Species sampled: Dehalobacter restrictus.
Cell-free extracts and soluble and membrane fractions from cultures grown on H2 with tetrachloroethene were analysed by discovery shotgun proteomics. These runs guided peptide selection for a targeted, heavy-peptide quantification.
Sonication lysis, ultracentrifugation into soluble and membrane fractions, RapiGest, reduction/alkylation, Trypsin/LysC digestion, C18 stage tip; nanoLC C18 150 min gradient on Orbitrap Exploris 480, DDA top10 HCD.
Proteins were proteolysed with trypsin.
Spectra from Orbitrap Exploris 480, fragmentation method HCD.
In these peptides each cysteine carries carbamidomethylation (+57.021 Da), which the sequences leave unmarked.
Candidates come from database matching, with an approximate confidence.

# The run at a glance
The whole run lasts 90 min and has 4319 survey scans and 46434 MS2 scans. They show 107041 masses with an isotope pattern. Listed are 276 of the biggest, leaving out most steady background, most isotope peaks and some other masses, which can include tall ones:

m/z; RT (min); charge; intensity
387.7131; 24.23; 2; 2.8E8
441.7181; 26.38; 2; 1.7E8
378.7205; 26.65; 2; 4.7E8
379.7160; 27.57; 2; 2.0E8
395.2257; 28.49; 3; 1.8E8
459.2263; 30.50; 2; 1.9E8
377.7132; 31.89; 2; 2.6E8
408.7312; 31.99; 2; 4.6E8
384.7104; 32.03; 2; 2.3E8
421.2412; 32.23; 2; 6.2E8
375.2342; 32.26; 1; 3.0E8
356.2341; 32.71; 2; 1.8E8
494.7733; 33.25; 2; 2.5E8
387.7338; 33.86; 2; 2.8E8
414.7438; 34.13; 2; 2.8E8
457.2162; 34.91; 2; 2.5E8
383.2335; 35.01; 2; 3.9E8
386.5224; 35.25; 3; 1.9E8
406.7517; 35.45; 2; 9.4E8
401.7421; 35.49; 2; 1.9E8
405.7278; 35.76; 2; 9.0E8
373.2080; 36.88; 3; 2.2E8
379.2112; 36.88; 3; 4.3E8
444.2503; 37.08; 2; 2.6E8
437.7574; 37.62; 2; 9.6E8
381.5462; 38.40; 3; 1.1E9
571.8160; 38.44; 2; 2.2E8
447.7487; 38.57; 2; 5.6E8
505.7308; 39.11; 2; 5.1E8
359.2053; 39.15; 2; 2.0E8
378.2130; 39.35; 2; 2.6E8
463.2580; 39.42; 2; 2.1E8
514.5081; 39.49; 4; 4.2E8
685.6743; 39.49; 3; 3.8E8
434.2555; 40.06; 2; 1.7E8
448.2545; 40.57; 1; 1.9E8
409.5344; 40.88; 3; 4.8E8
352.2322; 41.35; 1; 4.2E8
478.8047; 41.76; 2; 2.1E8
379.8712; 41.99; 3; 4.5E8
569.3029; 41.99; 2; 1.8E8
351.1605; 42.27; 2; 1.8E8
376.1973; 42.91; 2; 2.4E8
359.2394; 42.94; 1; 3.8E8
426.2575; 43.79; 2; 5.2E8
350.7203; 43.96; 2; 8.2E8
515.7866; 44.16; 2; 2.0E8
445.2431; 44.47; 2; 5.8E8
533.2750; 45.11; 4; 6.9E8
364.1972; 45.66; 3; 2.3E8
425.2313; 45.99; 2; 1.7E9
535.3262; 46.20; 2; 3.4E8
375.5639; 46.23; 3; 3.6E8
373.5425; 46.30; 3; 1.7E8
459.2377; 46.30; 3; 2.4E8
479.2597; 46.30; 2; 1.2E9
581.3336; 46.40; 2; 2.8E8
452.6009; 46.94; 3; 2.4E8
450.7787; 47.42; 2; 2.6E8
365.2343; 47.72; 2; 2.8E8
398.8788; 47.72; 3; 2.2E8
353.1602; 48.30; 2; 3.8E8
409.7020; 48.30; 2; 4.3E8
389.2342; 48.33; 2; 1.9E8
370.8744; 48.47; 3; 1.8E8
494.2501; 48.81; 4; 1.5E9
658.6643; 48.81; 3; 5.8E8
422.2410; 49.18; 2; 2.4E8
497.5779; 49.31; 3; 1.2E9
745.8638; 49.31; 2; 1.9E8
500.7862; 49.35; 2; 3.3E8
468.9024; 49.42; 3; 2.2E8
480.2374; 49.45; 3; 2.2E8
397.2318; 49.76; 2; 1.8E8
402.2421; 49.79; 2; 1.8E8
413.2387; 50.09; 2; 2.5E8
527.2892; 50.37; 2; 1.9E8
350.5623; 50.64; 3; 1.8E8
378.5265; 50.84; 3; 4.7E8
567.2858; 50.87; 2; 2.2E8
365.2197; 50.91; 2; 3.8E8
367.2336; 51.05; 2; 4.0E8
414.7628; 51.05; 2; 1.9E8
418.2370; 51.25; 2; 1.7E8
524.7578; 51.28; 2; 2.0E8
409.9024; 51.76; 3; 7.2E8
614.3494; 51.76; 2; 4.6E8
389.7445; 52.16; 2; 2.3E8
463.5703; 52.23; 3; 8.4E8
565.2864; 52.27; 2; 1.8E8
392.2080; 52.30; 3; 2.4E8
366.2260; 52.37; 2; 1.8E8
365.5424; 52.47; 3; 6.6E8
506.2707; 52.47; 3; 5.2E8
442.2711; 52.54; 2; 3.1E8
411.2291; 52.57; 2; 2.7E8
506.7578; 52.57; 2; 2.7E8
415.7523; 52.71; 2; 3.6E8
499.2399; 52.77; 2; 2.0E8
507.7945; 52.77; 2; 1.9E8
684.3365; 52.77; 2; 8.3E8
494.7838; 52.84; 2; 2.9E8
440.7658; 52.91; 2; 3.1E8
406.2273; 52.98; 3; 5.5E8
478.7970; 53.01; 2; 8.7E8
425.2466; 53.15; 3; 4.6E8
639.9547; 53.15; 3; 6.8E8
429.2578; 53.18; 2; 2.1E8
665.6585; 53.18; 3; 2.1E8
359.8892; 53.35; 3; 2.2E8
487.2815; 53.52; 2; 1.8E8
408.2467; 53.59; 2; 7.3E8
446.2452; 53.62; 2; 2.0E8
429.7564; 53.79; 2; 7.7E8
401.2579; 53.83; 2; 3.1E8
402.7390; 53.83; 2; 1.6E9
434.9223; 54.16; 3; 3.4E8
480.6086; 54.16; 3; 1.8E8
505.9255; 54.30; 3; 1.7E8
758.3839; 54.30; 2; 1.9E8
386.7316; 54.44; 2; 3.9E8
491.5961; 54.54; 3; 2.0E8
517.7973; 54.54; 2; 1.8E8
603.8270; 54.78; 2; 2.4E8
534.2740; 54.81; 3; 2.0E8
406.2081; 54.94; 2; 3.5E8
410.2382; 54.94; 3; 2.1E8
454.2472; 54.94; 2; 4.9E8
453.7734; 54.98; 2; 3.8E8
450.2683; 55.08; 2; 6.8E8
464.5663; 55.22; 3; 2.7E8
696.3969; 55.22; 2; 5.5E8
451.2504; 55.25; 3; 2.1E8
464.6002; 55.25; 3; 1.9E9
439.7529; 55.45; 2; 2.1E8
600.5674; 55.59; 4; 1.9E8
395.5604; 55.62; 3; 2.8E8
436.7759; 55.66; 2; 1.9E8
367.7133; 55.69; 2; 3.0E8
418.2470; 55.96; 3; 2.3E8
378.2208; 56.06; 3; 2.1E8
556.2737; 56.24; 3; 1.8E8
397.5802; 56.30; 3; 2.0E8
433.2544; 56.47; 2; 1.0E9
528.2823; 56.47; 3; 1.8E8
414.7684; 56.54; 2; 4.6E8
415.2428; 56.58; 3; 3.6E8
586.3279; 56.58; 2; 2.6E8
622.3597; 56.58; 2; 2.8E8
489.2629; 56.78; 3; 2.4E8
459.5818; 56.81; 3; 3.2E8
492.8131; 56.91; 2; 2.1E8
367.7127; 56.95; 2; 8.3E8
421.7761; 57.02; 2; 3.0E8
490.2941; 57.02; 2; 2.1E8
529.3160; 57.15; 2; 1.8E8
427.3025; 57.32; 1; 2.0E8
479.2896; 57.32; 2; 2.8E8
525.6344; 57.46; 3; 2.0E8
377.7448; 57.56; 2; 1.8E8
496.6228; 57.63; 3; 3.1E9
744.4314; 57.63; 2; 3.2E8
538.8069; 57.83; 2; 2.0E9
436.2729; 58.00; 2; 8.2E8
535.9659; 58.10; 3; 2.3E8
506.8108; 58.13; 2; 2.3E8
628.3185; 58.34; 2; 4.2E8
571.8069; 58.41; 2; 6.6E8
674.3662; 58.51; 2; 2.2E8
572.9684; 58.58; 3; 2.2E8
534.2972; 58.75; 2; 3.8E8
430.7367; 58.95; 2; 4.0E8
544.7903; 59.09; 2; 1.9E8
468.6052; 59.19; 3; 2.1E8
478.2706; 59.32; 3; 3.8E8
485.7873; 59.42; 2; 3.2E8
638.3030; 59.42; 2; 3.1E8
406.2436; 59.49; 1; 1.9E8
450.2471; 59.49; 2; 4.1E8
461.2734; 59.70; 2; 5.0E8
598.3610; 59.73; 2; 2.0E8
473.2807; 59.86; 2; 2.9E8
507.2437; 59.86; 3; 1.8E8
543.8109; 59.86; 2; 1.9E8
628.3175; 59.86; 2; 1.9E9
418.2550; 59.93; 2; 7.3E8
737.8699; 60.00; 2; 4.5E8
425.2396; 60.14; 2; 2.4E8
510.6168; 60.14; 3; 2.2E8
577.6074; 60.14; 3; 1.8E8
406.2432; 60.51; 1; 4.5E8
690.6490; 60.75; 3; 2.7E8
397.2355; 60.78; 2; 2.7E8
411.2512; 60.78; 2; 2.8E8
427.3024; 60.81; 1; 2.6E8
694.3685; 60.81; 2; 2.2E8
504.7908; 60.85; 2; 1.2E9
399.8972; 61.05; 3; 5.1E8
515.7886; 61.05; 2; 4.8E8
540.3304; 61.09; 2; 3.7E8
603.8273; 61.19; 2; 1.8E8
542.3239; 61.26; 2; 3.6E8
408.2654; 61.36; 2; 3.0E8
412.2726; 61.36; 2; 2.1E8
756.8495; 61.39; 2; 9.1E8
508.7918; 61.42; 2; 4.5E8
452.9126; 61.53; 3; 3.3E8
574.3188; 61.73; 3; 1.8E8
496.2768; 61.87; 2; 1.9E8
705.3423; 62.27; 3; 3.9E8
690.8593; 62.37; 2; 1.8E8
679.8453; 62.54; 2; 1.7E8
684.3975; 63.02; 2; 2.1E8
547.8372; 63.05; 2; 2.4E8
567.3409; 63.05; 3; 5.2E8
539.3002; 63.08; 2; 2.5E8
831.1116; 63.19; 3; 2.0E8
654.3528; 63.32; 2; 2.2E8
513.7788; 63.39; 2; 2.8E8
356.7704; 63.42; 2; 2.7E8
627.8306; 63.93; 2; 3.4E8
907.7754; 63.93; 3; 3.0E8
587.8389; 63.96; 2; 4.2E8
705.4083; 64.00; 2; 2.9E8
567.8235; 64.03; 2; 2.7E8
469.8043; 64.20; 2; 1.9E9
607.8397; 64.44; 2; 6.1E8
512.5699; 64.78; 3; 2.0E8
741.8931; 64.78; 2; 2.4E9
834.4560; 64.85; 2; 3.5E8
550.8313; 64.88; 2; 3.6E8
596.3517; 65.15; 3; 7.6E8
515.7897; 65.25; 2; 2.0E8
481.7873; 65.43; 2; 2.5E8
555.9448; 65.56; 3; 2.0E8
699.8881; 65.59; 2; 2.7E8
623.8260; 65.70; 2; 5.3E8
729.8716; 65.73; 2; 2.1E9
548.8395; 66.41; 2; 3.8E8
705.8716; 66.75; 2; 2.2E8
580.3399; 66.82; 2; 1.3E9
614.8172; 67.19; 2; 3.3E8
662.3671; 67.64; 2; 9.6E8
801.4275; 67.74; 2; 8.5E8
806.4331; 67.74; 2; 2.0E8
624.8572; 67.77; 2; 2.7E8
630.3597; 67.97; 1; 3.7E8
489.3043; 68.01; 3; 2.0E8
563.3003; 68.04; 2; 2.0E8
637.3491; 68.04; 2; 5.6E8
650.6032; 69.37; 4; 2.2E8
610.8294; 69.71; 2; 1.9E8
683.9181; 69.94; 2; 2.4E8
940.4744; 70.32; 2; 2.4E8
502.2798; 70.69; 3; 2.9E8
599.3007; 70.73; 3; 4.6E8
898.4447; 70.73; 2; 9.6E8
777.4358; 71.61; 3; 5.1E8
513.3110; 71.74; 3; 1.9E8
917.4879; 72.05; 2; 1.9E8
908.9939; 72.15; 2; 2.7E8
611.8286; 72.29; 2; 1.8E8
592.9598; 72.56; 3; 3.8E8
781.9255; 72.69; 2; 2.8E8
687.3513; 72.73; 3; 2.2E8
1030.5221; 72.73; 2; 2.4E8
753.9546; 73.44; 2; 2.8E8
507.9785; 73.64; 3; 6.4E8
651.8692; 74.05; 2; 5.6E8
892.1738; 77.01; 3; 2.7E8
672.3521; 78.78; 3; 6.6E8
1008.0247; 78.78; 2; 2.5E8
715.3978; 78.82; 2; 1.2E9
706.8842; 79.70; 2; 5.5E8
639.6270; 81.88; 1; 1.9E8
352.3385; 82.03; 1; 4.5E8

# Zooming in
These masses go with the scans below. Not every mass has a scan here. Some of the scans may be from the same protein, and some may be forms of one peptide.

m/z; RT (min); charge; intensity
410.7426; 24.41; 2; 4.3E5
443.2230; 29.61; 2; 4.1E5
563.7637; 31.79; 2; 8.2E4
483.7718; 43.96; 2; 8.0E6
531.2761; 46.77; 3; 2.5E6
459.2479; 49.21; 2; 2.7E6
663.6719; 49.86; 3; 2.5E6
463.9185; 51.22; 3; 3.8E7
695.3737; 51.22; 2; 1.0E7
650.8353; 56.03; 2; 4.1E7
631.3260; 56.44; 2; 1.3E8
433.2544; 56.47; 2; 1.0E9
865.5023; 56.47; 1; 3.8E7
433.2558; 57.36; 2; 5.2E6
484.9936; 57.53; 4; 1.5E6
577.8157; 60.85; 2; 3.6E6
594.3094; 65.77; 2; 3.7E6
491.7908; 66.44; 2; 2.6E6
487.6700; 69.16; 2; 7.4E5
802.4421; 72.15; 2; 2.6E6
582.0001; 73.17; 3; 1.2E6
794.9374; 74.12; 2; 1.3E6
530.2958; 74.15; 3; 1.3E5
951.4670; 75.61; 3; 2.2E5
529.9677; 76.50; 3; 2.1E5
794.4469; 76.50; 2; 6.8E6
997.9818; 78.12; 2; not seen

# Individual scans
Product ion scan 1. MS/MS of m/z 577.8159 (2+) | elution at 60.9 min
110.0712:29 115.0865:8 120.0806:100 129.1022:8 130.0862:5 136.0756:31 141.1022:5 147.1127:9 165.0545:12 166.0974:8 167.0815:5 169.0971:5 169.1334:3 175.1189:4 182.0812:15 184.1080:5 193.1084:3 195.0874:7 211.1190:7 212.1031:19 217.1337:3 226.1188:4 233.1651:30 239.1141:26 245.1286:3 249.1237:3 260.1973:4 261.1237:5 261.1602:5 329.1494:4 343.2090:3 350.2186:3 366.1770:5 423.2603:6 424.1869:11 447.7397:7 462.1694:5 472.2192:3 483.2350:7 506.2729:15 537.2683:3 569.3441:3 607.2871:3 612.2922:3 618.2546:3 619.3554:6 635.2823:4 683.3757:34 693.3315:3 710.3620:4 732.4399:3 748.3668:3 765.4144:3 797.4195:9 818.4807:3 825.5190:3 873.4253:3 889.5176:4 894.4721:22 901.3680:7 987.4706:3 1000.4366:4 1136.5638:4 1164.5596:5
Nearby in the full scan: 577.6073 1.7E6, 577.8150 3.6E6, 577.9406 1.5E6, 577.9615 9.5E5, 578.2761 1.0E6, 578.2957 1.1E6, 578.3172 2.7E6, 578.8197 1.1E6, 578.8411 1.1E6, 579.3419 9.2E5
Peak assignments:
120.08 → imm. F
683.38 → y5
136.08 → imm. Y
233.17 → a2
894.47 → y7
212.10 → internal PN
424.19 → internal PYY
147.11 → y1
797.42 → y6
129.10 → y1-H2O
447.74 → y7 2+
423.26 → y3
184.11 → internal PN-CO
261.12 → internal PY
130.09 → y1-NH3
261.16 → b2
635.28 → internal PNPYY
260.20 → y2
537.27 → internal PYYL
472.22 → internal PNPY
748.37 → internal PNPYYL
Assignment: FLPNPYYLK (99%)

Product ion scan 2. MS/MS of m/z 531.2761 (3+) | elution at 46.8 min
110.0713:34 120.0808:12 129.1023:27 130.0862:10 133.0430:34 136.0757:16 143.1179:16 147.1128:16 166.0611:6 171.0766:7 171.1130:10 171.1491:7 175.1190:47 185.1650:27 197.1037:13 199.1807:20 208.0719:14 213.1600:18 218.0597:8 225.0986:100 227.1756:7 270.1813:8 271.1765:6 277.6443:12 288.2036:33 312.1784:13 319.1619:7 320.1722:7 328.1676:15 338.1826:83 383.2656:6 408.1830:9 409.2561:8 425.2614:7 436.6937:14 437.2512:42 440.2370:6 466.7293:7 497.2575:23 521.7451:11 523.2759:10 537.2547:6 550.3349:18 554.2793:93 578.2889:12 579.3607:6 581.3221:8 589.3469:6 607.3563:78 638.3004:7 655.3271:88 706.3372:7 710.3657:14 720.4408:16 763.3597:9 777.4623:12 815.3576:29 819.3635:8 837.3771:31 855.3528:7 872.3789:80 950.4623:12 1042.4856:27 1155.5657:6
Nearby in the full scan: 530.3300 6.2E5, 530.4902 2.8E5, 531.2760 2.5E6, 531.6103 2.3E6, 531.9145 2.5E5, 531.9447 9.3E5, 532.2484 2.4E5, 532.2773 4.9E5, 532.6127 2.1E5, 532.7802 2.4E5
Peak assignments:
225.10 → b2
554.28 → y5
655.33 → y6
338.18 → b3
872.38 → y8
607.36 → b6
175.12 → y1
437.25 → b4
133.04 → imm. C(cam)
110.07 → imm. H
815.36 → y7
185.17 → internal LV-CO
1042.49 → y10
497.26 → y4
213.16 → internal LV
550.33 → b5
143.12 → internal IG-CO
720.44 → b7
328.17 → y6 2+
436.69 → y8 2+
312.18 → y2
197.10 → a2
277.64 → y5 2+
578.29 → y11 2+
777.46 → b8
521.75 → y10 2+
171.11 → internal IG
408.18 → y7 2+
409.26 → a4
218.06 → internal GC
270.18 → internal VIG
319.16 → y6-H2O 2+
320.17 → b3-H2O
638.30 → y6-NH3
855.35 → y8-NH3
1155.57 → y11
537.25 → y5-NH3
589.35 → b6-H2O
383.27 → internal LVIG
440.24 → y3
579.36 → a6
Assignment: SHLVIGIGCTGGQHR (99%)

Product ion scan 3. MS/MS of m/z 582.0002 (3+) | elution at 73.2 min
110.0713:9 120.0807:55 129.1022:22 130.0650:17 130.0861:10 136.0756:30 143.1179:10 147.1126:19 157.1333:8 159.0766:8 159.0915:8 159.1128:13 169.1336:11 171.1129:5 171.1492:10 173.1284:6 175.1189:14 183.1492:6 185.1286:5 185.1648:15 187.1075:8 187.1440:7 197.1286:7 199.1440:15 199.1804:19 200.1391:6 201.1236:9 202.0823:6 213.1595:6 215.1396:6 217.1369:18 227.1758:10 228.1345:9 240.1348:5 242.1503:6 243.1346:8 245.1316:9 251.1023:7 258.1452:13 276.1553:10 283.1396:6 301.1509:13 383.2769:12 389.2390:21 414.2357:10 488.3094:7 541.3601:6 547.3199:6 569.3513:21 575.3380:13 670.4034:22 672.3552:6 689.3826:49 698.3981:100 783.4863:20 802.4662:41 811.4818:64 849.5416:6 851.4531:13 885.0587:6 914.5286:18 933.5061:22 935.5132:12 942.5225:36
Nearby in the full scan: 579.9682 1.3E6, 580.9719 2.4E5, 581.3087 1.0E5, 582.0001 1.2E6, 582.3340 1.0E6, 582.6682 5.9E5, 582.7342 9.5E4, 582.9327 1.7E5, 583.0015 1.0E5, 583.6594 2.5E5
Peak assignments:
698.40 → b5
811.48 → b6
689.38 → y6
802.47 → y7
942.52 → b7
933.51 → y8
129.10 → y1-H2O
670.40 → a5
569.35 → b4
389.24 → y3
783.49 → a6
199.18 → internal IL-CO
147.11 → y1
914.53 → a7
217.14 → internal LM-CO
185.16 → internal VI-CO
301.15 → internal NSV
159.11 → internal SV-CO
575.34 → y5
258.15 → y2-H2O
383.28 → b3
130.09 → y1-NH3
276.16 → y2
414.24 → internal INSV
227.18 → internal IL
228.13 → internal IN
245.13 → internal LM
159.09 → imm. W
243.13 → internal EL
187.11 → internal SV
488.31 → y4
213.16 → internal VI
200.14 → internal IN-CO
283.14 → internal NSV-H2O
202.08 → internal NS
215.14 → internal EL-CO
541.36 → a4
672.36 → y6-NH3
Assignment: RILWELMINSVIEK (99%)

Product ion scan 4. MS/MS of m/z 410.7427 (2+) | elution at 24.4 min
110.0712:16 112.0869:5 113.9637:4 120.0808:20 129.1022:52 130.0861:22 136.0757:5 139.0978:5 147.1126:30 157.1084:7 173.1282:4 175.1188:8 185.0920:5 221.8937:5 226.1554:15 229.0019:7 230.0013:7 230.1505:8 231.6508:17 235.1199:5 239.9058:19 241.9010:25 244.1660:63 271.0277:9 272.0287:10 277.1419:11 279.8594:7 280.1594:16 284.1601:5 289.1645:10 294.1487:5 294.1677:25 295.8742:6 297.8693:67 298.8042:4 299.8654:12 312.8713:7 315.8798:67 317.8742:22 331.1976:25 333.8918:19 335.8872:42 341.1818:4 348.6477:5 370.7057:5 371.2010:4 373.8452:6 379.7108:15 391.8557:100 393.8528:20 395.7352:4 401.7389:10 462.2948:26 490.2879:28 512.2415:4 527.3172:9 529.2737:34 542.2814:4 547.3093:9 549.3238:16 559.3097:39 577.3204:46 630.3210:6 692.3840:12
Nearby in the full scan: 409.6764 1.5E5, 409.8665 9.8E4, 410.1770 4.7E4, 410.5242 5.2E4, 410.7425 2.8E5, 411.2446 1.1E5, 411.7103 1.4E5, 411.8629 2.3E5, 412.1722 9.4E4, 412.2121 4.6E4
Peak assignments:
244.17 → y2
129.10 → y1-H2O
577.32 → b5
559.31 → b5-H2O
147.11 → y1
490.29 → b4
462.29 → a4
331.20 → y3
294.17 → b2
130.09 → y1-NH3
110.07 → imm. H
549.32 → a5
280.16 → b5-H2O 2+
226.16 → y2-H2O
277.14 → b2-NH3
401.74 → p-H2O 2+
289.16 → b5 2+
527.32 → y5
112.09 → imm. R-NH3
284.16 → internal PVS
Assignment: RHPVSPK (65%)

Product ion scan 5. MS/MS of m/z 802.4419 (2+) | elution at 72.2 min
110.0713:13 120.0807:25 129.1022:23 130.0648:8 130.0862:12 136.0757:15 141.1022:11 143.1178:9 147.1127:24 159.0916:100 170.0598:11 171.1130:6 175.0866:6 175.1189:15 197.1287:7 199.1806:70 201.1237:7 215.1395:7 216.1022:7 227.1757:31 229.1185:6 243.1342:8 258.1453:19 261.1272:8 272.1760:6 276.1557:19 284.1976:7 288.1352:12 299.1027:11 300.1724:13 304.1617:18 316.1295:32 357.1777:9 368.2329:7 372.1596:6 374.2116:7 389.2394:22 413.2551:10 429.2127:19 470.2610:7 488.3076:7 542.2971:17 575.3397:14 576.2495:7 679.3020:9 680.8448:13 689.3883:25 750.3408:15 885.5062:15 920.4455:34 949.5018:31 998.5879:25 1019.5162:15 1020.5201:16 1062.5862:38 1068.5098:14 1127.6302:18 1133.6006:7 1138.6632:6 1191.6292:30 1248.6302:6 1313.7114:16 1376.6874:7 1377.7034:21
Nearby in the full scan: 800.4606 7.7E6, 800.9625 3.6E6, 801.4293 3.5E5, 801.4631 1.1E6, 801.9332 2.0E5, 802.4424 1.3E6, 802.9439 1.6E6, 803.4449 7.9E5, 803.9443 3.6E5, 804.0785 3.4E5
Against scan 3, this peptide measures about 140.11 Da lighter. Shared peaks include that scan's y1, y2, y3, y4, y5 and y6.
Peak assignments:
159.09 → imm. W
199.18 → a2
1062.59 → y9
316.13 → internal WE
227.18 → b2
949.50 → y8
1191.63 → y10
689.39 → y6
998.59 → y9-CH4SO
147.11 → y1
129.10 → y1-H2O
389.24 → y3
1377.70 → y11
276.16 → y2
258.15 → y2-H2O
429.21 → internal LWE
1127.63 → y10-CH4SO
542.30 → b4
1313.71 → y11-CH4SO
885.51 → y8-CH4SO
575.34 → y5
300.17 → internal LW
680.84 → y11-NH3 2+
288.14 → internal WE-CO
130.09 → y1-NH3
413.26 → b3
243.13 → internal EL
261.13 → internal LM[+15.9949]
215.14 → internal EL-CO
488.31 → y4
576.25 → internal WELM[+15.9949]
374.21 → internal LM[+15.9949]I
272.18 → internal LW-CO
Assignment: ILWELM[+15.9949]INSVIEK (99%)

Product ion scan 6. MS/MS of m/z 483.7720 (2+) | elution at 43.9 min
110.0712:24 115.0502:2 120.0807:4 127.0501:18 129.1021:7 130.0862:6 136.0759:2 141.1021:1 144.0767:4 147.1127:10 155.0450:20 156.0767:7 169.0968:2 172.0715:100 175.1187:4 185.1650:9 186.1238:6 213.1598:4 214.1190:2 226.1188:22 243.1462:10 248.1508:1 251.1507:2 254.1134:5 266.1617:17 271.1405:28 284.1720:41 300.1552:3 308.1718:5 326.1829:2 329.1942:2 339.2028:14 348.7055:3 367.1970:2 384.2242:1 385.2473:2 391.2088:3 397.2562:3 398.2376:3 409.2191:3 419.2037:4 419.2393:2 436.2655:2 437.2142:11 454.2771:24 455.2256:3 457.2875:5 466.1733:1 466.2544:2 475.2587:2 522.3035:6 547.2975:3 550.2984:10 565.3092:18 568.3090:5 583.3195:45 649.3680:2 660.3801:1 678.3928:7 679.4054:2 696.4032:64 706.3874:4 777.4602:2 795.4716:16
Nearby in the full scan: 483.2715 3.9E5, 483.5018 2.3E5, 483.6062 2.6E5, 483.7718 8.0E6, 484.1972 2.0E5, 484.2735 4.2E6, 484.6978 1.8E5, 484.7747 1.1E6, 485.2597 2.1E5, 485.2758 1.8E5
Peak assignments:
172.07 → b2
696.40 → y6
583.32 → y5
284.17 → y2
271.14 → b3
454.28 → y4
110.07 → imm. H
155.05 → b2-NH3
565.31 → y5-H2O
266.16 → y2-H2O
795.47 → y7
437.21 → internal EGIH
147.11 → y1
243.15 → a3
185.17 → internal VL-CO
129.10 → y1-H2O
678.39 → y6-H2O
130.09 → y1-NH3
186.12 → internal NV-CO
308.17 → internal GIH
254.11 → b3-NH3
144.08 → a2
213.16 → internal VL
300.16 → internal LEG
398.24 → y7 2+
397.26 → y3
348.71 → y6 2+
214.12 → internal NV
251.15 → internal IH
777.46 → y7-H2O
475.26 → p-NH3 2+
367.20 → b4-NH3
436.27 → y4-H2O
384.22 → b4
Assignment: GNVLEGIHK (99%)

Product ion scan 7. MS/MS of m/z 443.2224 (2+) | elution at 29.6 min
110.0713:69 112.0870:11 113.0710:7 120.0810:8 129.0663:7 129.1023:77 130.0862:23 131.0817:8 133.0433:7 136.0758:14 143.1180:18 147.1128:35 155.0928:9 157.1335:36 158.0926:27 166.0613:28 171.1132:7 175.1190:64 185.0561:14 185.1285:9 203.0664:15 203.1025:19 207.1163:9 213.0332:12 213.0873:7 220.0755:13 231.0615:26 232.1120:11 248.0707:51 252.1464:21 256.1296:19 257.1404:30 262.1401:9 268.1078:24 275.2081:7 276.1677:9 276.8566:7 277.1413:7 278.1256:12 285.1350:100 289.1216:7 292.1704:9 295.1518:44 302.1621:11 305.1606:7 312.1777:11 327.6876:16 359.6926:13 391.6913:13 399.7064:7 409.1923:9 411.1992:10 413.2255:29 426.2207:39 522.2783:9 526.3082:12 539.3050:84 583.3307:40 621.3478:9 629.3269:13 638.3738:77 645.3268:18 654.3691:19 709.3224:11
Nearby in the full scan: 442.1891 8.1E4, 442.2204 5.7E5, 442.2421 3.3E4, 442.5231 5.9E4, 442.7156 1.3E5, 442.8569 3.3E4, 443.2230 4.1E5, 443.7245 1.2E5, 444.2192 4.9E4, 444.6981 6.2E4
Peak assignments:
539.31 → y4
638.37 → y5
110.07 → imm. H
175.12 → y1
248.07 → b2
295.15 → y2-NH3
426.22 → y3
158.09 → y1-NH3
220.08 → a2
112.09 → imm. R-NH3
312.18 → y2
621.35 → y5-NH3
409.19 → y3-NH3
522.28 → y4-NH3
399.71 → y6 2+
133.04 → imm. C(cam)
Assignment: SCVINHR (99%)

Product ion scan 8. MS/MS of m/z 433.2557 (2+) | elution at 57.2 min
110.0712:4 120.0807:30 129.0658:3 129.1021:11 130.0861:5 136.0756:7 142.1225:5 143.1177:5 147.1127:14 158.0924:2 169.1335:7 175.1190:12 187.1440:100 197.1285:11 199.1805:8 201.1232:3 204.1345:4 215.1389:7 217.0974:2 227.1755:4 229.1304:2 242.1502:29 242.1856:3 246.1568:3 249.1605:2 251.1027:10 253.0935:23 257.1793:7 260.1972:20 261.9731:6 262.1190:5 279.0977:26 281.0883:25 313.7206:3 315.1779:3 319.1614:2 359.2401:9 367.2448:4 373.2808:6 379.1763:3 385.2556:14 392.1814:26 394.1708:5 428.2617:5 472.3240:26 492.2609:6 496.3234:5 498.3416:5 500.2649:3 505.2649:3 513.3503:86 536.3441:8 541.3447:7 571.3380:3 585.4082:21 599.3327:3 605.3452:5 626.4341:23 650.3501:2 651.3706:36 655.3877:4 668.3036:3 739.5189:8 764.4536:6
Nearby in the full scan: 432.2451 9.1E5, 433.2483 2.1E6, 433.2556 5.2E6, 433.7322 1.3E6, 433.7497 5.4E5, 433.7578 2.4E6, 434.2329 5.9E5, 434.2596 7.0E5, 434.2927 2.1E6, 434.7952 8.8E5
Peak assignments:
187.14 → a2
651.37 → y5
392.18 → internal IDY
260.20 → y2
147.11 → y1
129.10 → y1-H2O
197.13 → b2-H2O
536.34 → y4
136.08 → imm. Y
215.14 → b2
373.28 → y3
764.45 → y6
130.09 → y1-NH3
505.26 → internal IDYL
242.19 → y2-H2O
Assignment: TIDYLLK (99%)

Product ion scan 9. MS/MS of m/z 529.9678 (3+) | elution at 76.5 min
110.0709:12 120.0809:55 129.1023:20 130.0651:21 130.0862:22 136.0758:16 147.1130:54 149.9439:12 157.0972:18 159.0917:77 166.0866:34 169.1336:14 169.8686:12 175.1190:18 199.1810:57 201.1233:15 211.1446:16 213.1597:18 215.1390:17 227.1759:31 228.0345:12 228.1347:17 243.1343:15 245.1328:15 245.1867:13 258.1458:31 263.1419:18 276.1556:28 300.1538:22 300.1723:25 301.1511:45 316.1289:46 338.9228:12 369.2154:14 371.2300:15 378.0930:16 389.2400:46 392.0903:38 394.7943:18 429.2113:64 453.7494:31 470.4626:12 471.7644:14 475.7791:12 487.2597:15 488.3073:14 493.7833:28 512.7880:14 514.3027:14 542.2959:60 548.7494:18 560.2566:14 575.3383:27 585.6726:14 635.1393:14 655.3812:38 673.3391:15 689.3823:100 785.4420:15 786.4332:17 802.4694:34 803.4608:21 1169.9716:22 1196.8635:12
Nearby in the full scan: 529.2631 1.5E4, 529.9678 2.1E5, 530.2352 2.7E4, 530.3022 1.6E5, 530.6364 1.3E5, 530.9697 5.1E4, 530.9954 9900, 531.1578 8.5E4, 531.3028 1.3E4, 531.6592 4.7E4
Against scan 5, this peptide measures about 15.99 Da lighter. The peaks in common include that scan's b2, b4, y1, y2, y3, y4, y5 and y6.
Peak assignments:
689.38 → y6
159.09 → imm. W
429.21 → internal LWE
542.30 → b4
199.18 → a2
147.11 → y1
316.13 → internal WE
389.24 → y3
301.15 → internal NSV
655.38 → b5
802.47 → y7
227.18 → b2
258.15 → y2-H2O
276.16 → y2
575.34 → y5
300.17 → internal LW
130.09 → y1-NH3
129.10 → y1-H2O
213.16 → internal VI
228.13 → internal IN
215.14 → internal EL-CO
785.44 → y7-NH3
371.23 → y3-H2O
243.13 → internal EL
245.13 → internal LM
487.26 → internal ELMI
514.30 → a4
560.26 → internal WELM
488.31 → y4
Assignment: ILWELMINSVIEK (99%)

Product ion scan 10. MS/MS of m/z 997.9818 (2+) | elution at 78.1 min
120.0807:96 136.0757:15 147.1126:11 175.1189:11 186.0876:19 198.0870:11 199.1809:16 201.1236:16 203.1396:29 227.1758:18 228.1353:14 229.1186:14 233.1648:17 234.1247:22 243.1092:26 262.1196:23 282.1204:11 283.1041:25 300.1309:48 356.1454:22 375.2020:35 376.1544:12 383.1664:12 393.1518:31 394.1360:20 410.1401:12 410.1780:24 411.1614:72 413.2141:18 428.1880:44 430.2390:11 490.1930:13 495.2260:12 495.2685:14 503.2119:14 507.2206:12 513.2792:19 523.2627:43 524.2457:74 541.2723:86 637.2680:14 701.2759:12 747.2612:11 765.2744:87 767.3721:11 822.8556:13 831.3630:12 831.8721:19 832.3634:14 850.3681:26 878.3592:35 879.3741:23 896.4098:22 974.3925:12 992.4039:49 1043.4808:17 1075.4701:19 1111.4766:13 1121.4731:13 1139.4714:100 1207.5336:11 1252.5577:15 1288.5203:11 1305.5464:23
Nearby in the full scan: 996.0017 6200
Peak assignments:
120.08 → imm. F
765.27 → internal PEEFM[+15.9949]D
541.27 → b5
524.25 → b5-NH3
411.16 → b4-NH3
300.13 → b3
428.19 → b4
523.26 → b5-H2O
375.20 → internal INF
203.14 → y2
243.11 → b2
283.10 → b3-NH3
410.18 → b4-H2O
1305.55 → b11
262.12 → internal NF
356.15 → internal PEE
234.12 → internal NF-CO
896.41 → b8
186.09 → internal GQ
513.28 → a5
413.21 → internal NGQL
227.18 → internal LL
1043.48 → b9
199.18 → internal LL-CO
201.12 → internal DI-CO
228.14 → internal IN
229.12 → internal DI
503.21 → internal PEEF
376.15 → internal M[+15.9949]DI
410.14 → internal FM[+15.9949]D
1288.52 → b11-NH3
282.12 → b3-H2O
767.37 → b7
Assignment: QNGQLPEEFM[+15.9949]DINFLLA (99%)

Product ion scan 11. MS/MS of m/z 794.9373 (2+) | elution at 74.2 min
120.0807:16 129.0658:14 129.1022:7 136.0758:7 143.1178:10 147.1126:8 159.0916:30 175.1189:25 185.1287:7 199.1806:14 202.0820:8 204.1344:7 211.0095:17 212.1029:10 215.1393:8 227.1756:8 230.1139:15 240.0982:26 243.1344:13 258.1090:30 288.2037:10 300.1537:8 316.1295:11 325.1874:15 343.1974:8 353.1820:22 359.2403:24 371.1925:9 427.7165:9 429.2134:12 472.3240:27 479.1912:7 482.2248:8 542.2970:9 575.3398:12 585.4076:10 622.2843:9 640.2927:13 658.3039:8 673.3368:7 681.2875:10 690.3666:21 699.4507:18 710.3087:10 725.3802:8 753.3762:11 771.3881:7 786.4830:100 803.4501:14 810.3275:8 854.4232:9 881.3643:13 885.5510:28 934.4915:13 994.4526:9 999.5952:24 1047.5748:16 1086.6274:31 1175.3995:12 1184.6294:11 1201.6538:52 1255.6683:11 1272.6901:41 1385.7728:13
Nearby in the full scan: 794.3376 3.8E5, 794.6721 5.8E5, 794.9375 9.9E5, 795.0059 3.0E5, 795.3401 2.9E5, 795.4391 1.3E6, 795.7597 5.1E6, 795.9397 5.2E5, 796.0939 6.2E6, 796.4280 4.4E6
Relative to scan 9, this peptide measures about 0.98 Da heavier. The peaks in common include scan 9's b2, b4, y1 and y5. Moved by the same mass: scan 9's y6 to 690.37, y7 to 803.45.
Peak assignments:
159.09 → imm. W
690.37 → y6
1047.57 → y9
803.45 → y7
199.18 → a2
934.49 → y8
575.34 → y5
542.30 → b4
147.11 → y1
227.18 → b2
129.10 → y1-H2O
673.34 → y6-NH3
Assignment: ILWELMIN[+0.9840]SVIEK (95%)

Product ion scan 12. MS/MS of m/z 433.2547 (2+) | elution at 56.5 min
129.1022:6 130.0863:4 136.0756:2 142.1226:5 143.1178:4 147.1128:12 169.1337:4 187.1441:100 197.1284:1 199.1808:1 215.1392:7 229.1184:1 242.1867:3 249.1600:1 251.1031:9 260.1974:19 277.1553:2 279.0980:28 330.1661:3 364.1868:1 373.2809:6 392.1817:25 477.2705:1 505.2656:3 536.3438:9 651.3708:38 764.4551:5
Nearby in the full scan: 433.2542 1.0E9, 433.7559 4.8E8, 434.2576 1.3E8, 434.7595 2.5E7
The same precursor as scan 8. Shared peaks include scan 8's b2, y1, y2, y3, y4, y5 and y6.
Peak assignments:
187.14 → a2
651.37 → y5
279.10 → internal DY
392.18 → internal IDY
260.20 → y2
147.11 → y1
536.34 → y4
251.10 → internal DY-CO
215.14 → b2
129.10 → y1-H2O
373.28 → y3
764.46 → y6
130.09 → y1-NH3
505.27 → internal IDYL
242.19 → y2-H2O
330.17 → b3
136.08 → imm. Y
277.16 → internal YL
249.16 → internal YL-CO
229.12 → internal ID
197.13 → b2-H2O
Assignment: TIDYLLK (99%)

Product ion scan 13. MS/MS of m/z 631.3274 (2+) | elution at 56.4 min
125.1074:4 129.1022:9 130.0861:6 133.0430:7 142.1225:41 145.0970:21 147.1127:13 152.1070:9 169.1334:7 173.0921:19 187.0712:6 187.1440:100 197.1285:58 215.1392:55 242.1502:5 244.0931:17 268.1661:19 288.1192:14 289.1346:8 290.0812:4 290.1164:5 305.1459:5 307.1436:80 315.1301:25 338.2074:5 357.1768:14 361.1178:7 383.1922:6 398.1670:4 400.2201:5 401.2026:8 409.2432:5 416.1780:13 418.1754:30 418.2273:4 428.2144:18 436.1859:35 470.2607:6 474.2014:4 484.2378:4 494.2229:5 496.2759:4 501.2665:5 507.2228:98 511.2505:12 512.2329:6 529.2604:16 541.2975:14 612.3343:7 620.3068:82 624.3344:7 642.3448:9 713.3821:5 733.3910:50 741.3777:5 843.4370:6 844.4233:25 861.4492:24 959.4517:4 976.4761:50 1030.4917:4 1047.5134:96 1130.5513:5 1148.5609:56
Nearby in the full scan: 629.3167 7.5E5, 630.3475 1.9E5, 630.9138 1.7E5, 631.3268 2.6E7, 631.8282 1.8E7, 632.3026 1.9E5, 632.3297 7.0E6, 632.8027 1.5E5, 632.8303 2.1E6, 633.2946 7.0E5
Peak assignments:
187.14 → a2
507.22 → y4
1047.51 → y9
620.31 → y5
307.14 → y2
197.13 → b2-H2O
1148.56 → y10
215.14 → b2
733.39 → y6
976.48 → y8
436.19 → y3
418.18 → y3-H2O
844.42 → y7-NH3
315.13 → internal ADQ
861.45 → y7
145.10 → internal TA-CO
173.09 → internal TA
268.17 → b3-H2O
428.21 → internal ADQL
244.09 → internal DQ
529.26 → b5
288.12 → internal TAD
357.18 → internal DQL
416.18 → internal TADQ
147.11 → y1
511.25 → b5-H2O
129.10 → y1-H2O
642.34 → b6
401.20 → b4
289.13 → y2-H2O
624.33 → b6-H2O
361.12 → internal AEC
133.04 → imm. C(cam)
843.44 → y7-H2O
470.26 → internal DQLL
512.23 → b5-NH3
187.07 → internal AD
383.19 → b4-H2O
130.09 → y1-NH3
1130.55 → y10-H2O
501.27 → a5
242.15 → internal QL
290.12 → y2-NH3
290.08 → internal EC
1030.49 → y9-NH3
959.45 → y8-NH3
474.20 → internal LAEC
Assignment: ITADQLLAECK (99%)

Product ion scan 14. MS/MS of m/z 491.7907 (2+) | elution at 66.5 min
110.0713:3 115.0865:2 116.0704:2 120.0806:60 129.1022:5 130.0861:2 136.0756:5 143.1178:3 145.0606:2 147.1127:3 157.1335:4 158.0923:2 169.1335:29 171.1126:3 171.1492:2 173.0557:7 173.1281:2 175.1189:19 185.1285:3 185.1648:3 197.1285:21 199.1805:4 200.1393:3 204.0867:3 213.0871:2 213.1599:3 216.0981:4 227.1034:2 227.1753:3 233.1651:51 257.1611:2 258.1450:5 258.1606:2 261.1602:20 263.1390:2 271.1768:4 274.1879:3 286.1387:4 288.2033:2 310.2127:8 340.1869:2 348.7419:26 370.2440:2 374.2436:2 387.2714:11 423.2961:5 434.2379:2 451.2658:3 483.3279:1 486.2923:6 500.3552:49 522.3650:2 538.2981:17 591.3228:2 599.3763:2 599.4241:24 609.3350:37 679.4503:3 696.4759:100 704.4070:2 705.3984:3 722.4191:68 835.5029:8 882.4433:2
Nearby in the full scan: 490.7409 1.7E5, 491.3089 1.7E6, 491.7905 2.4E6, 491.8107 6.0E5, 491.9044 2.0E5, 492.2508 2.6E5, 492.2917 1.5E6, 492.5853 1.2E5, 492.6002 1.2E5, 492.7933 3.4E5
Peak assignments:
722.42 → y6
120.08 → imm. F
233.17 → a2
609.34 → y5
261.16 → b2
175.12 → y1
538.30 → y4
835.50 → y7
136.08 → imm. Y
199.18 → internal LL-CO
157.13 → internal LA-CO
271.18 → y2-NH3
227.18 → internal LL
185.13 → internal LA
451.27 → y3
705.40 → y6-NH3
158.09 → y1-NH3
374.24 → b3
288.20 → y2
434.24 → y3-NH3
591.32 → y5-H2O
704.41 → y6-H2O
Assignment: FLLASYLR (99%)

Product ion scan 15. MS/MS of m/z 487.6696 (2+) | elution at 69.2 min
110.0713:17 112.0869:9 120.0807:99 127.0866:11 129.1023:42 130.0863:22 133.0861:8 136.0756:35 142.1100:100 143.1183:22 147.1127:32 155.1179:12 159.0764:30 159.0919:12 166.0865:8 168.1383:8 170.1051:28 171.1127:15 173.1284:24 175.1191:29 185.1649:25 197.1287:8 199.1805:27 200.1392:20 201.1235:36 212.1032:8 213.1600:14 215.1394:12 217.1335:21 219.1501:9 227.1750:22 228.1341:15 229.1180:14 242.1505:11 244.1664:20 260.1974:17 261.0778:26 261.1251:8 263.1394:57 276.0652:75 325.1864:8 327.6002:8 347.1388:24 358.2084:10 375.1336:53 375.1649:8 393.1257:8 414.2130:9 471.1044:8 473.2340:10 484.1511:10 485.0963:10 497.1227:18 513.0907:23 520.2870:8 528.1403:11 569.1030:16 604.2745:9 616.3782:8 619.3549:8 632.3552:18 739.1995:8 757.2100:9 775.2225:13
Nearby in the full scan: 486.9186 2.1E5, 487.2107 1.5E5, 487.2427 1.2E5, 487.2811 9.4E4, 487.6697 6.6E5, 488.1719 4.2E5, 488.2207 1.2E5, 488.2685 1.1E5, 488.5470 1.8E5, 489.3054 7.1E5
Peak assignments: none
Assignment: no peptide assigned

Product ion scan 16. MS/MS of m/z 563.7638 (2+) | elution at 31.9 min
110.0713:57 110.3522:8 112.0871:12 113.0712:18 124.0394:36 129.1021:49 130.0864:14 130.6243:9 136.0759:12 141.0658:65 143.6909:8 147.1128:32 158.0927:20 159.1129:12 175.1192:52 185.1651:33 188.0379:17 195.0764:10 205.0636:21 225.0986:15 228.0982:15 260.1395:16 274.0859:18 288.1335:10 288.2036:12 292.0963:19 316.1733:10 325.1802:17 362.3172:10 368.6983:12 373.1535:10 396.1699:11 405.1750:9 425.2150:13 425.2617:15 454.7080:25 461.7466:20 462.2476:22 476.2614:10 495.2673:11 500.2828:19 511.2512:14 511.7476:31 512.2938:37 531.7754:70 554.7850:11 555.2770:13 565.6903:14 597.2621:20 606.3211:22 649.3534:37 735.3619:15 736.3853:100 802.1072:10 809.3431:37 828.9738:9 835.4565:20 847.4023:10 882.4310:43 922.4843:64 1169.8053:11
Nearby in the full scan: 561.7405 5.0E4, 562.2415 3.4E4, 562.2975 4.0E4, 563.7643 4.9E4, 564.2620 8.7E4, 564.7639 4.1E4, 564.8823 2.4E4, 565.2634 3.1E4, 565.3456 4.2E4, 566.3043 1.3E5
Peak assignments: none
Assignment: no reliable match

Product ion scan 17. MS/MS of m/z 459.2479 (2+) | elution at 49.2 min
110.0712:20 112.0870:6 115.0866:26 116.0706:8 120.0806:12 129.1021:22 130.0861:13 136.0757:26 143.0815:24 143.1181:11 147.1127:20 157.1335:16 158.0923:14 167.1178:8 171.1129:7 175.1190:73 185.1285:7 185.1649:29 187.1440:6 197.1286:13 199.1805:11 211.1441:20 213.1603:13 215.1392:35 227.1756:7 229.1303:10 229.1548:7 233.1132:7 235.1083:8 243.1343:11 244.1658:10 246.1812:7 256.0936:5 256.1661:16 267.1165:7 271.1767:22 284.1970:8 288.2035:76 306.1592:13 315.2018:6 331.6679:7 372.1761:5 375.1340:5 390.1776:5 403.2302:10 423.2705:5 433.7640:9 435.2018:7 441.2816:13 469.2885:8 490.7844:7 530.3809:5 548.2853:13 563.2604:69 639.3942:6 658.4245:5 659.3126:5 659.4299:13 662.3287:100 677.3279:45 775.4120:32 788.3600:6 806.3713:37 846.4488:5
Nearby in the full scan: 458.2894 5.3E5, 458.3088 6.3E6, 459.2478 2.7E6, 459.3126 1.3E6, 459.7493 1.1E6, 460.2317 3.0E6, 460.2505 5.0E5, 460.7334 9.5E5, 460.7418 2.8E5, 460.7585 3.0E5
Peak assignments:
662.33 → y5
288.20 → y2
175.12 → y1
563.26 → y4
775.41 → y6
185.16 → internal IV-CO
115.09 → a2
143.08 → b2
271.18 → y2-NH3
256.17 → b3
157.13 → internal AI-CO
158.09 → y1-NH3
213.16 → internal IV
403.23 → y3
284.20 → internal AIV
185.13 → internal AI
331.67 → y5 2+
112.09 → imm. R-NH3
846.45 → y7
375.13 → internal VCD
Assignment: AAIVCDLR (99%)

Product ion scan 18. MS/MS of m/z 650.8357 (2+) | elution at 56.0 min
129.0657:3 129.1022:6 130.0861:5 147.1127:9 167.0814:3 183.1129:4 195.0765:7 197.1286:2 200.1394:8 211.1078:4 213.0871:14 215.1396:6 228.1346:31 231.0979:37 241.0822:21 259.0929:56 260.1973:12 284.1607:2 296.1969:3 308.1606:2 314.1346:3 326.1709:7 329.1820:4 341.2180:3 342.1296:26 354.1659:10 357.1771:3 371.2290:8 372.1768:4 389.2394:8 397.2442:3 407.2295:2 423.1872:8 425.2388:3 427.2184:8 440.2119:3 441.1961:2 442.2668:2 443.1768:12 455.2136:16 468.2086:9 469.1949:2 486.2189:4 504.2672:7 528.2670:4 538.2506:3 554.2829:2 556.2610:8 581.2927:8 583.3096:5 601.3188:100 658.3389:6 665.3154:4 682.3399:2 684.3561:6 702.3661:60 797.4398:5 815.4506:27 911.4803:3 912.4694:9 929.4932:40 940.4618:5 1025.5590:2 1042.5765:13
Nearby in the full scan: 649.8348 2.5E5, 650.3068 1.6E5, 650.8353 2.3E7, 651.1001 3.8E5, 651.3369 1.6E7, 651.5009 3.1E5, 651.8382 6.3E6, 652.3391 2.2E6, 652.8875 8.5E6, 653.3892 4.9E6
Peak assignments:
601.32 → y5
702.37 → y6
259.09 → b2
929.49 → y8
231.10 → a2
228.13 → internal IN
815.45 → y7
342.13 → internal PDE
241.08 → b2-H2O
455.21 → internal PDEI
213.09 → internal PD
1042.58 → y9
260.20 → y2
443.18 → internal TPDE
354.17 → b3-H2O
147.11 → y1
468.21 → b4-H2O
912.47 → y8-NH3
389.24 → y3
200.14 → internal IN-CO
427.22 → internal LTPD
581.29 → b5-H2O
371.23 → y3-H2O
504.27 → y4
129.10 → y1-H2O
684.36 → y6-H2O
215.14 → internal LT
583.31 → y5-H2O
130.09 → y1-NH3
797.44 → y7-H2O
329.18 → internal NLT
372.18 → b3
486.22 → b4
357.18 → internal EIN
911.48 → y8-H2O
341.22 → internal INL
314.13 → internal TPD
197.13 → internal LT-H2O
682.34 → b6-H2O
442.27 → internal INLT
1025.56 → y9-NH3
469.19 → b4-NH3
Assignment: EEINLTPDEIK (99%)

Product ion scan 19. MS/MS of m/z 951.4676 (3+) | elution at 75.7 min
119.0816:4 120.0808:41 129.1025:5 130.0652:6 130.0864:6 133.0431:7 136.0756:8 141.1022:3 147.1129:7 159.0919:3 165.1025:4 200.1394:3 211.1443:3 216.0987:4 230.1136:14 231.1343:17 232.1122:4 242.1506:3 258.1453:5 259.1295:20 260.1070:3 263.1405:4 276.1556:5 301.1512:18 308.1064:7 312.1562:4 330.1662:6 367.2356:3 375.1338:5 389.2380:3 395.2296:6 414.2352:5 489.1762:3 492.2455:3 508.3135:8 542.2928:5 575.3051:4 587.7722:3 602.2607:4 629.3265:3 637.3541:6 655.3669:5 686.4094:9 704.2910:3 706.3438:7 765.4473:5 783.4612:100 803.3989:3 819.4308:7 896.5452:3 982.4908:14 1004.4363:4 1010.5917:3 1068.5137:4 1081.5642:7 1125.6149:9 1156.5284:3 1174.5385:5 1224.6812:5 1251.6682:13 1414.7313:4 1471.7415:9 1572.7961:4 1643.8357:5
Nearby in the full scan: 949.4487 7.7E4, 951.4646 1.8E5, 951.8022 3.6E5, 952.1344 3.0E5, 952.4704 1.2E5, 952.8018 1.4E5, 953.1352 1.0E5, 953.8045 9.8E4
Peak assignments:
783.46 → y7
120.08 → imm. F
259.13 → y2-NH3
301.15 → b3
982.49 → y17 2+
230.11 → b2
686.41 → y6
1125.61 → y10
508.31 → internal PPSLI
147.11 → y1
308.11 → internal FC
133.04 → imm. C(cam)
637.35 → internal PPSLIE
130.09 → y1-NH3
395.23 → internal LPPS
276.16 → y2
414.24 → b4
542.29 → b5
1224.68 → y11
1174.54 → b11
765.45 → y7-H2O
129.10 → y1-H2O
375.13 → internal CVD
258.15 → y2-H2O
1004.44 → b9
216.10 → internal QS
232.11 → internal CV-CO
489.18 → internal CVDN
242.15 → internal LQ
896.55 → y8
1156.53 → b11-H2O
629.33 → b6
211.14 → internal LP
1010.59 → y9
260.11 → internal CV
389.24 → y3
Assignment: TQALQSMEDLGFFCVDNLPPSLIEK (99%)

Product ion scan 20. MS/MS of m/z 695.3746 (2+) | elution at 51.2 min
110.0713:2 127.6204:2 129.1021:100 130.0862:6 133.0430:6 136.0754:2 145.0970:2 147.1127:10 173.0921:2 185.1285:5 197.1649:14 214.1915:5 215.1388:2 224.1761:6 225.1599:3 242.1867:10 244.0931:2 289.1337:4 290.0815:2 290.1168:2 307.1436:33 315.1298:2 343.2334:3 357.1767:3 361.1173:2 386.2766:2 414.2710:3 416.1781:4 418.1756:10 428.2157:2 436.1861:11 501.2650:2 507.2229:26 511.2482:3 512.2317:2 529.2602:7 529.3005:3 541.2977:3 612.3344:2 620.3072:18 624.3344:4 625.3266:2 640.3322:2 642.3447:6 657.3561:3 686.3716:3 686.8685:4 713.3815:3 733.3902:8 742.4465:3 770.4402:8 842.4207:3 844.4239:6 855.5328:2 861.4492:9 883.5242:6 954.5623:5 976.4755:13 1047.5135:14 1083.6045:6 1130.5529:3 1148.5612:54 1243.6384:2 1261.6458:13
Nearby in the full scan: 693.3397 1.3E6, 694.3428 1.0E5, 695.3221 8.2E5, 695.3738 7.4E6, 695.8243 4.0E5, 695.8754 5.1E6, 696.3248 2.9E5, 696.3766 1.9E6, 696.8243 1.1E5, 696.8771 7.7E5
Compared with scan 13, this peptide measures about 128.09 Da heavier. Recurring here: scan 13's y3, y4, y5, y6, y7, y8, y9 and y10. Shifted by that mass: that scan's b2 to 343.23 (b3 here), b4 to 529.30 (b5 here), b5 to 657.36 (b6 here), b6 to 770.44 (b7 here).
Peak assignments:
129.10 → y1-H2O
1148.56 → y10
307.14 → y2
507.22 → y4
620.31 → y5
1047.51 → y9
1261.65 → y11
976.48 → y8
436.19 → y3
418.18 → y3-H2O
242.19 → b2
147.11 → y1
861.45 → y7
733.39 → y6
770.44 → b7
133.04 → imm. C(cam)
224.18 → b2-H2O
130.09 → y1-NH3
883.52 → b8
1083.60 → b10
844.42 → y7-NH3
214.19 → a2
954.56 → b9
185.13 → internal LA
289.13 → y2-H2O
416.18 → internal TADQ
686.87 → p-H2O 2+ 13C
343.23 → b3
414.27 → b4
529.30 → b5
225.16 → b2-NH3
357.18 → internal DQL
657.36 → b6
686.37 → p-H2O 2+
1130.55 → y10-H2O
742.45 → a7
386.28 → a4
290.12 → y2-NH3
173.09 → internal TA
361.12 → internal AEC
244.09 → internal DQ
428.22 → internal ADQL
315.13 → internal ADQ
855.53 → a8
145.10 → internal TA-CO
640.33 → b6-NH3
215.14 → internal IT
290.08 → internal EC
1243.64 → b11
Assignment: KITADQLLAECK (99%)

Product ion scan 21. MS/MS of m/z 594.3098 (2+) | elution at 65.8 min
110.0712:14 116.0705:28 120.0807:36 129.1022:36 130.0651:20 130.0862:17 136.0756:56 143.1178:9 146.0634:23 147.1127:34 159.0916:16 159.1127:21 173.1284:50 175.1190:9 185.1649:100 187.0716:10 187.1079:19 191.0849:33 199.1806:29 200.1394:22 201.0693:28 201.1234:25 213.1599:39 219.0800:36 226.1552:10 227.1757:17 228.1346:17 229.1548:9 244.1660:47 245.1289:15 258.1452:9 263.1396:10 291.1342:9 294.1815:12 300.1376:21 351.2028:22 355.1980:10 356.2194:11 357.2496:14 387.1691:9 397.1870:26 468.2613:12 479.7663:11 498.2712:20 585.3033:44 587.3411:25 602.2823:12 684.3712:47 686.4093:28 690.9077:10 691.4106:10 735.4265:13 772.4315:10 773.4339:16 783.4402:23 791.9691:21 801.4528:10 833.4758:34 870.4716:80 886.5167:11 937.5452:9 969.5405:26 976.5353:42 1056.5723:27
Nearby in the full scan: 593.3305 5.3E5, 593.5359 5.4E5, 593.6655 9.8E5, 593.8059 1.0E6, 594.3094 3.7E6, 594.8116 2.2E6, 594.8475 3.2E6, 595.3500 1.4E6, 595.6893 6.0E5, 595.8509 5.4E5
Peak assignments:
870.47 → y8
684.37 → y6
585.30 → y5
129.10 → y1-H2O
219.08 → b2
120.08 → imm. F
147.11 → y1
191.08 → a2
201.07 → b2-H2O
1056.57 → y10
969.54 → y9
783.44 → y7
351.20 → y3
300.14 → b3-H2O
498.27 → y4
130.09 → y1-NH3
294.18 → y2
387.17 → b4-H2O
Assignment: MSVSVVSFGFK (99%)

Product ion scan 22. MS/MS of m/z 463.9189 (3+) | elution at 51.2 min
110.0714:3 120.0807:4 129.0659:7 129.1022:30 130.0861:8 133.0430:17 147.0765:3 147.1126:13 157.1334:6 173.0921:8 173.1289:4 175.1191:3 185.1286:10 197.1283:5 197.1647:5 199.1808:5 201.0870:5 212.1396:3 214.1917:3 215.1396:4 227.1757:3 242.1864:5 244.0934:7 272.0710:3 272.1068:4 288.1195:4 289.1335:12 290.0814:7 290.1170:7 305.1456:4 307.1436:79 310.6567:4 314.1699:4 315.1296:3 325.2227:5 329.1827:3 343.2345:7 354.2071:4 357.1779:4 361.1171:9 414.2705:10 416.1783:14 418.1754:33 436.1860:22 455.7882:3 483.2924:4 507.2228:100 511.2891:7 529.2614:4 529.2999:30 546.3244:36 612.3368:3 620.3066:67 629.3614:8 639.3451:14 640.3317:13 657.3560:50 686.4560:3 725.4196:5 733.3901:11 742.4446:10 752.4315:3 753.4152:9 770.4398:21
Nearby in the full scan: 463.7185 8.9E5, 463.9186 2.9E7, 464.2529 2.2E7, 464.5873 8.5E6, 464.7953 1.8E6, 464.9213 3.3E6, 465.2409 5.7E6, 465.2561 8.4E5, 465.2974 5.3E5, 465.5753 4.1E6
The same neutral mass as scan 20, at another charge and at about the same time. Recurring here: that scan's b6, b7, y1, y2, y3, y4, y5 and y6.
Peak assignments:
507.22 → y4
307.14 → y2
620.31 → y5
657.36 → b6
418.18 → y3-H2O
529.30 → b5
129.10 → y1-H2O
436.19 → y3
770.44 → b7
133.04 → imm. C(cam)
639.35 → b6-H2O
416.18 → internal TADQ
147.11 → y1
640.33 → b6-NH3
289.13 → y2-H2O
733.39 → y6
185.13 → internal LA
742.44 → a7
414.27 → b4
361.12 → internal AEC
753.42 → b7-NH3
173.09 → internal TA
629.36 → a6
130.09 → y1-NH3
511.29 → b5-H2O
244.09 → internal DQ
343.23 → b3
290.08 → internal EC
290.12 → y2-NH3
157.13 → internal LA-CO
199.18 → internal LL-CO
197.13 → internal IT-H2O
242.19 → b2
325.22 → b3-H2O
201.09 → internal AE
314.17 → internal LAE
288.12 → internal TAD
310.66 → y5 2+
357.18 → internal DQL
215.14 → internal IT
752.43 → b7-H2O
227.18 → internal LL
315.13 → internal ADQ
214.19 → a2
329.18 → b6 2+
272.07 → internal EC-H2O
Assignment: KITADQLLAECK (99%)

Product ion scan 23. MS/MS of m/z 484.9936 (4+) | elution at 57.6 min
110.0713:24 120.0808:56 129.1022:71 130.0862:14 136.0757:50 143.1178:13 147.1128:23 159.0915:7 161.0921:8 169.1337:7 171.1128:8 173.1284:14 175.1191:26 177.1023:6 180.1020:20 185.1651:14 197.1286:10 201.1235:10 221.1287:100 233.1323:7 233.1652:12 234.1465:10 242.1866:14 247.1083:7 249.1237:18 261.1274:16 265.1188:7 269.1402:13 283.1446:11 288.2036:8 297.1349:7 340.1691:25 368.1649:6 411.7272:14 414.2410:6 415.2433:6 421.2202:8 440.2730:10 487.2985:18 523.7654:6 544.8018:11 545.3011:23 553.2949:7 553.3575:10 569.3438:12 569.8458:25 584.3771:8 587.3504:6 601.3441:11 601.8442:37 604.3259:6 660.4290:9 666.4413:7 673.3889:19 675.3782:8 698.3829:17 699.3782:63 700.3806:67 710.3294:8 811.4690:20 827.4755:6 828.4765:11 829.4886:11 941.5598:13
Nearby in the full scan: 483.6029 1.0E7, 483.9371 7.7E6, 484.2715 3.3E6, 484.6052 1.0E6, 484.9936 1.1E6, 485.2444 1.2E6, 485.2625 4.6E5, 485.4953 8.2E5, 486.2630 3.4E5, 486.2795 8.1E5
Peak assignments:
129.10 → y1-H2O
136.08 → imm. Y
110.07 → imm. H
147.11 → y1
185.17 → a2
130.09 → y1-NH3
440.27 → y3
553.36 → y4
666.44 → y5
553.29 → y8 2+
Assignment: IVDDM[+15.9949]ELM[+15.9949]EYLIHRK (90%)

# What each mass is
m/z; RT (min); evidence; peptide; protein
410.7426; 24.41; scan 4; RHPVSPK (uncertain); rapZ, if the peptide is right
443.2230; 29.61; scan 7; SCVINHR; rapZ
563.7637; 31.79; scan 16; no label; -
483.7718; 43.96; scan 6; GNVLEGIHK; rapZ
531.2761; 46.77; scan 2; SHLVIGIGCTGGQHR; rapZ
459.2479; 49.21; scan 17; AAIVCDLR; rapZ
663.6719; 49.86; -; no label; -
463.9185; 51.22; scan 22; KITADQLLAECK; Trigger factor (A0A857DK92)
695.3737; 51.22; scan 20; KITADQLLAECK; Trigger factor (A0A857DK92)
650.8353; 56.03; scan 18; EEINLTPDEIK; Trigger factor (A0A857DK92)
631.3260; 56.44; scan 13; ITADQLLAECK; Trigger factor (A0A857DK92)
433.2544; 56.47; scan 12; TIDYLLK; Trigger factor (A0A857DK92)
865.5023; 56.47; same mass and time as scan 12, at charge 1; TIDYLLK; Trigger factor (A0A857DK92)
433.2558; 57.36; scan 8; TIDYLLK; Trigger factor (A0A857DK92)
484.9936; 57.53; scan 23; IVDDM[+15.9949]ELM[+15.9949]EYLIHRK; Trigger factor (A0A857DK92)
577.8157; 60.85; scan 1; FLPNPYYLK; rapZ
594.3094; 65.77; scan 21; MSVSVVSFGFK; rapZ
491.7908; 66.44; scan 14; FLLASYLR; Trigger factor (A0A857DK92)
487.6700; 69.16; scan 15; no label; -
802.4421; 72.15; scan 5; ILWELM[+15.9949]INSVIEK; Trigger factor (A0A857DK92)
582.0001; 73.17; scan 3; RILWELMINSVIEK; Trigger factor (A0A857DK92)
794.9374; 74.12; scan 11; ILWELMIN[+0.9840]SVIEK; Trigger factor (A0A857DK92)
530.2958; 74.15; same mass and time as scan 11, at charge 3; ILWELMIN[+0.9840]SVIEK; Trigger factor (A0A857DK92)
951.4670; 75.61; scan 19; TQALQSMEDLGFFCVDNLPPSLIEK; rapZ
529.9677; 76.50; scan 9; ILWELMINSVIEK; Trigger factor (A0A857DK92)
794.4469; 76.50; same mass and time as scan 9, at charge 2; ILWELMINSVIEK; Trigger factor (A0A857DK92)
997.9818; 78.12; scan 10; QNGQLPEEFM[+15.9949]DINFLLA; Trigger factor (A0A857DK92)

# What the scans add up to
- Scans 1, 2, 6, 7, 17, 19 and 21: 7 peptides of RNase adapter RapZ (rapZ, A0A857DLK7). These scans cover residues 20-44, 59-66, 117-125, 168-178, 193-201, 247-261 and 279-285 of its 289 residues. Scan 4 may belong here too.
- Scans 3, 5, 8, 9, 10, 11, 12, 13, 14, 18, 20, 22 and 23: 9 peptides of Trigger factor (GQ588_12240, A0A857DK92). These scans cover residues 216-241, 247-271, 282-302 and 305-311 of its 316 residues.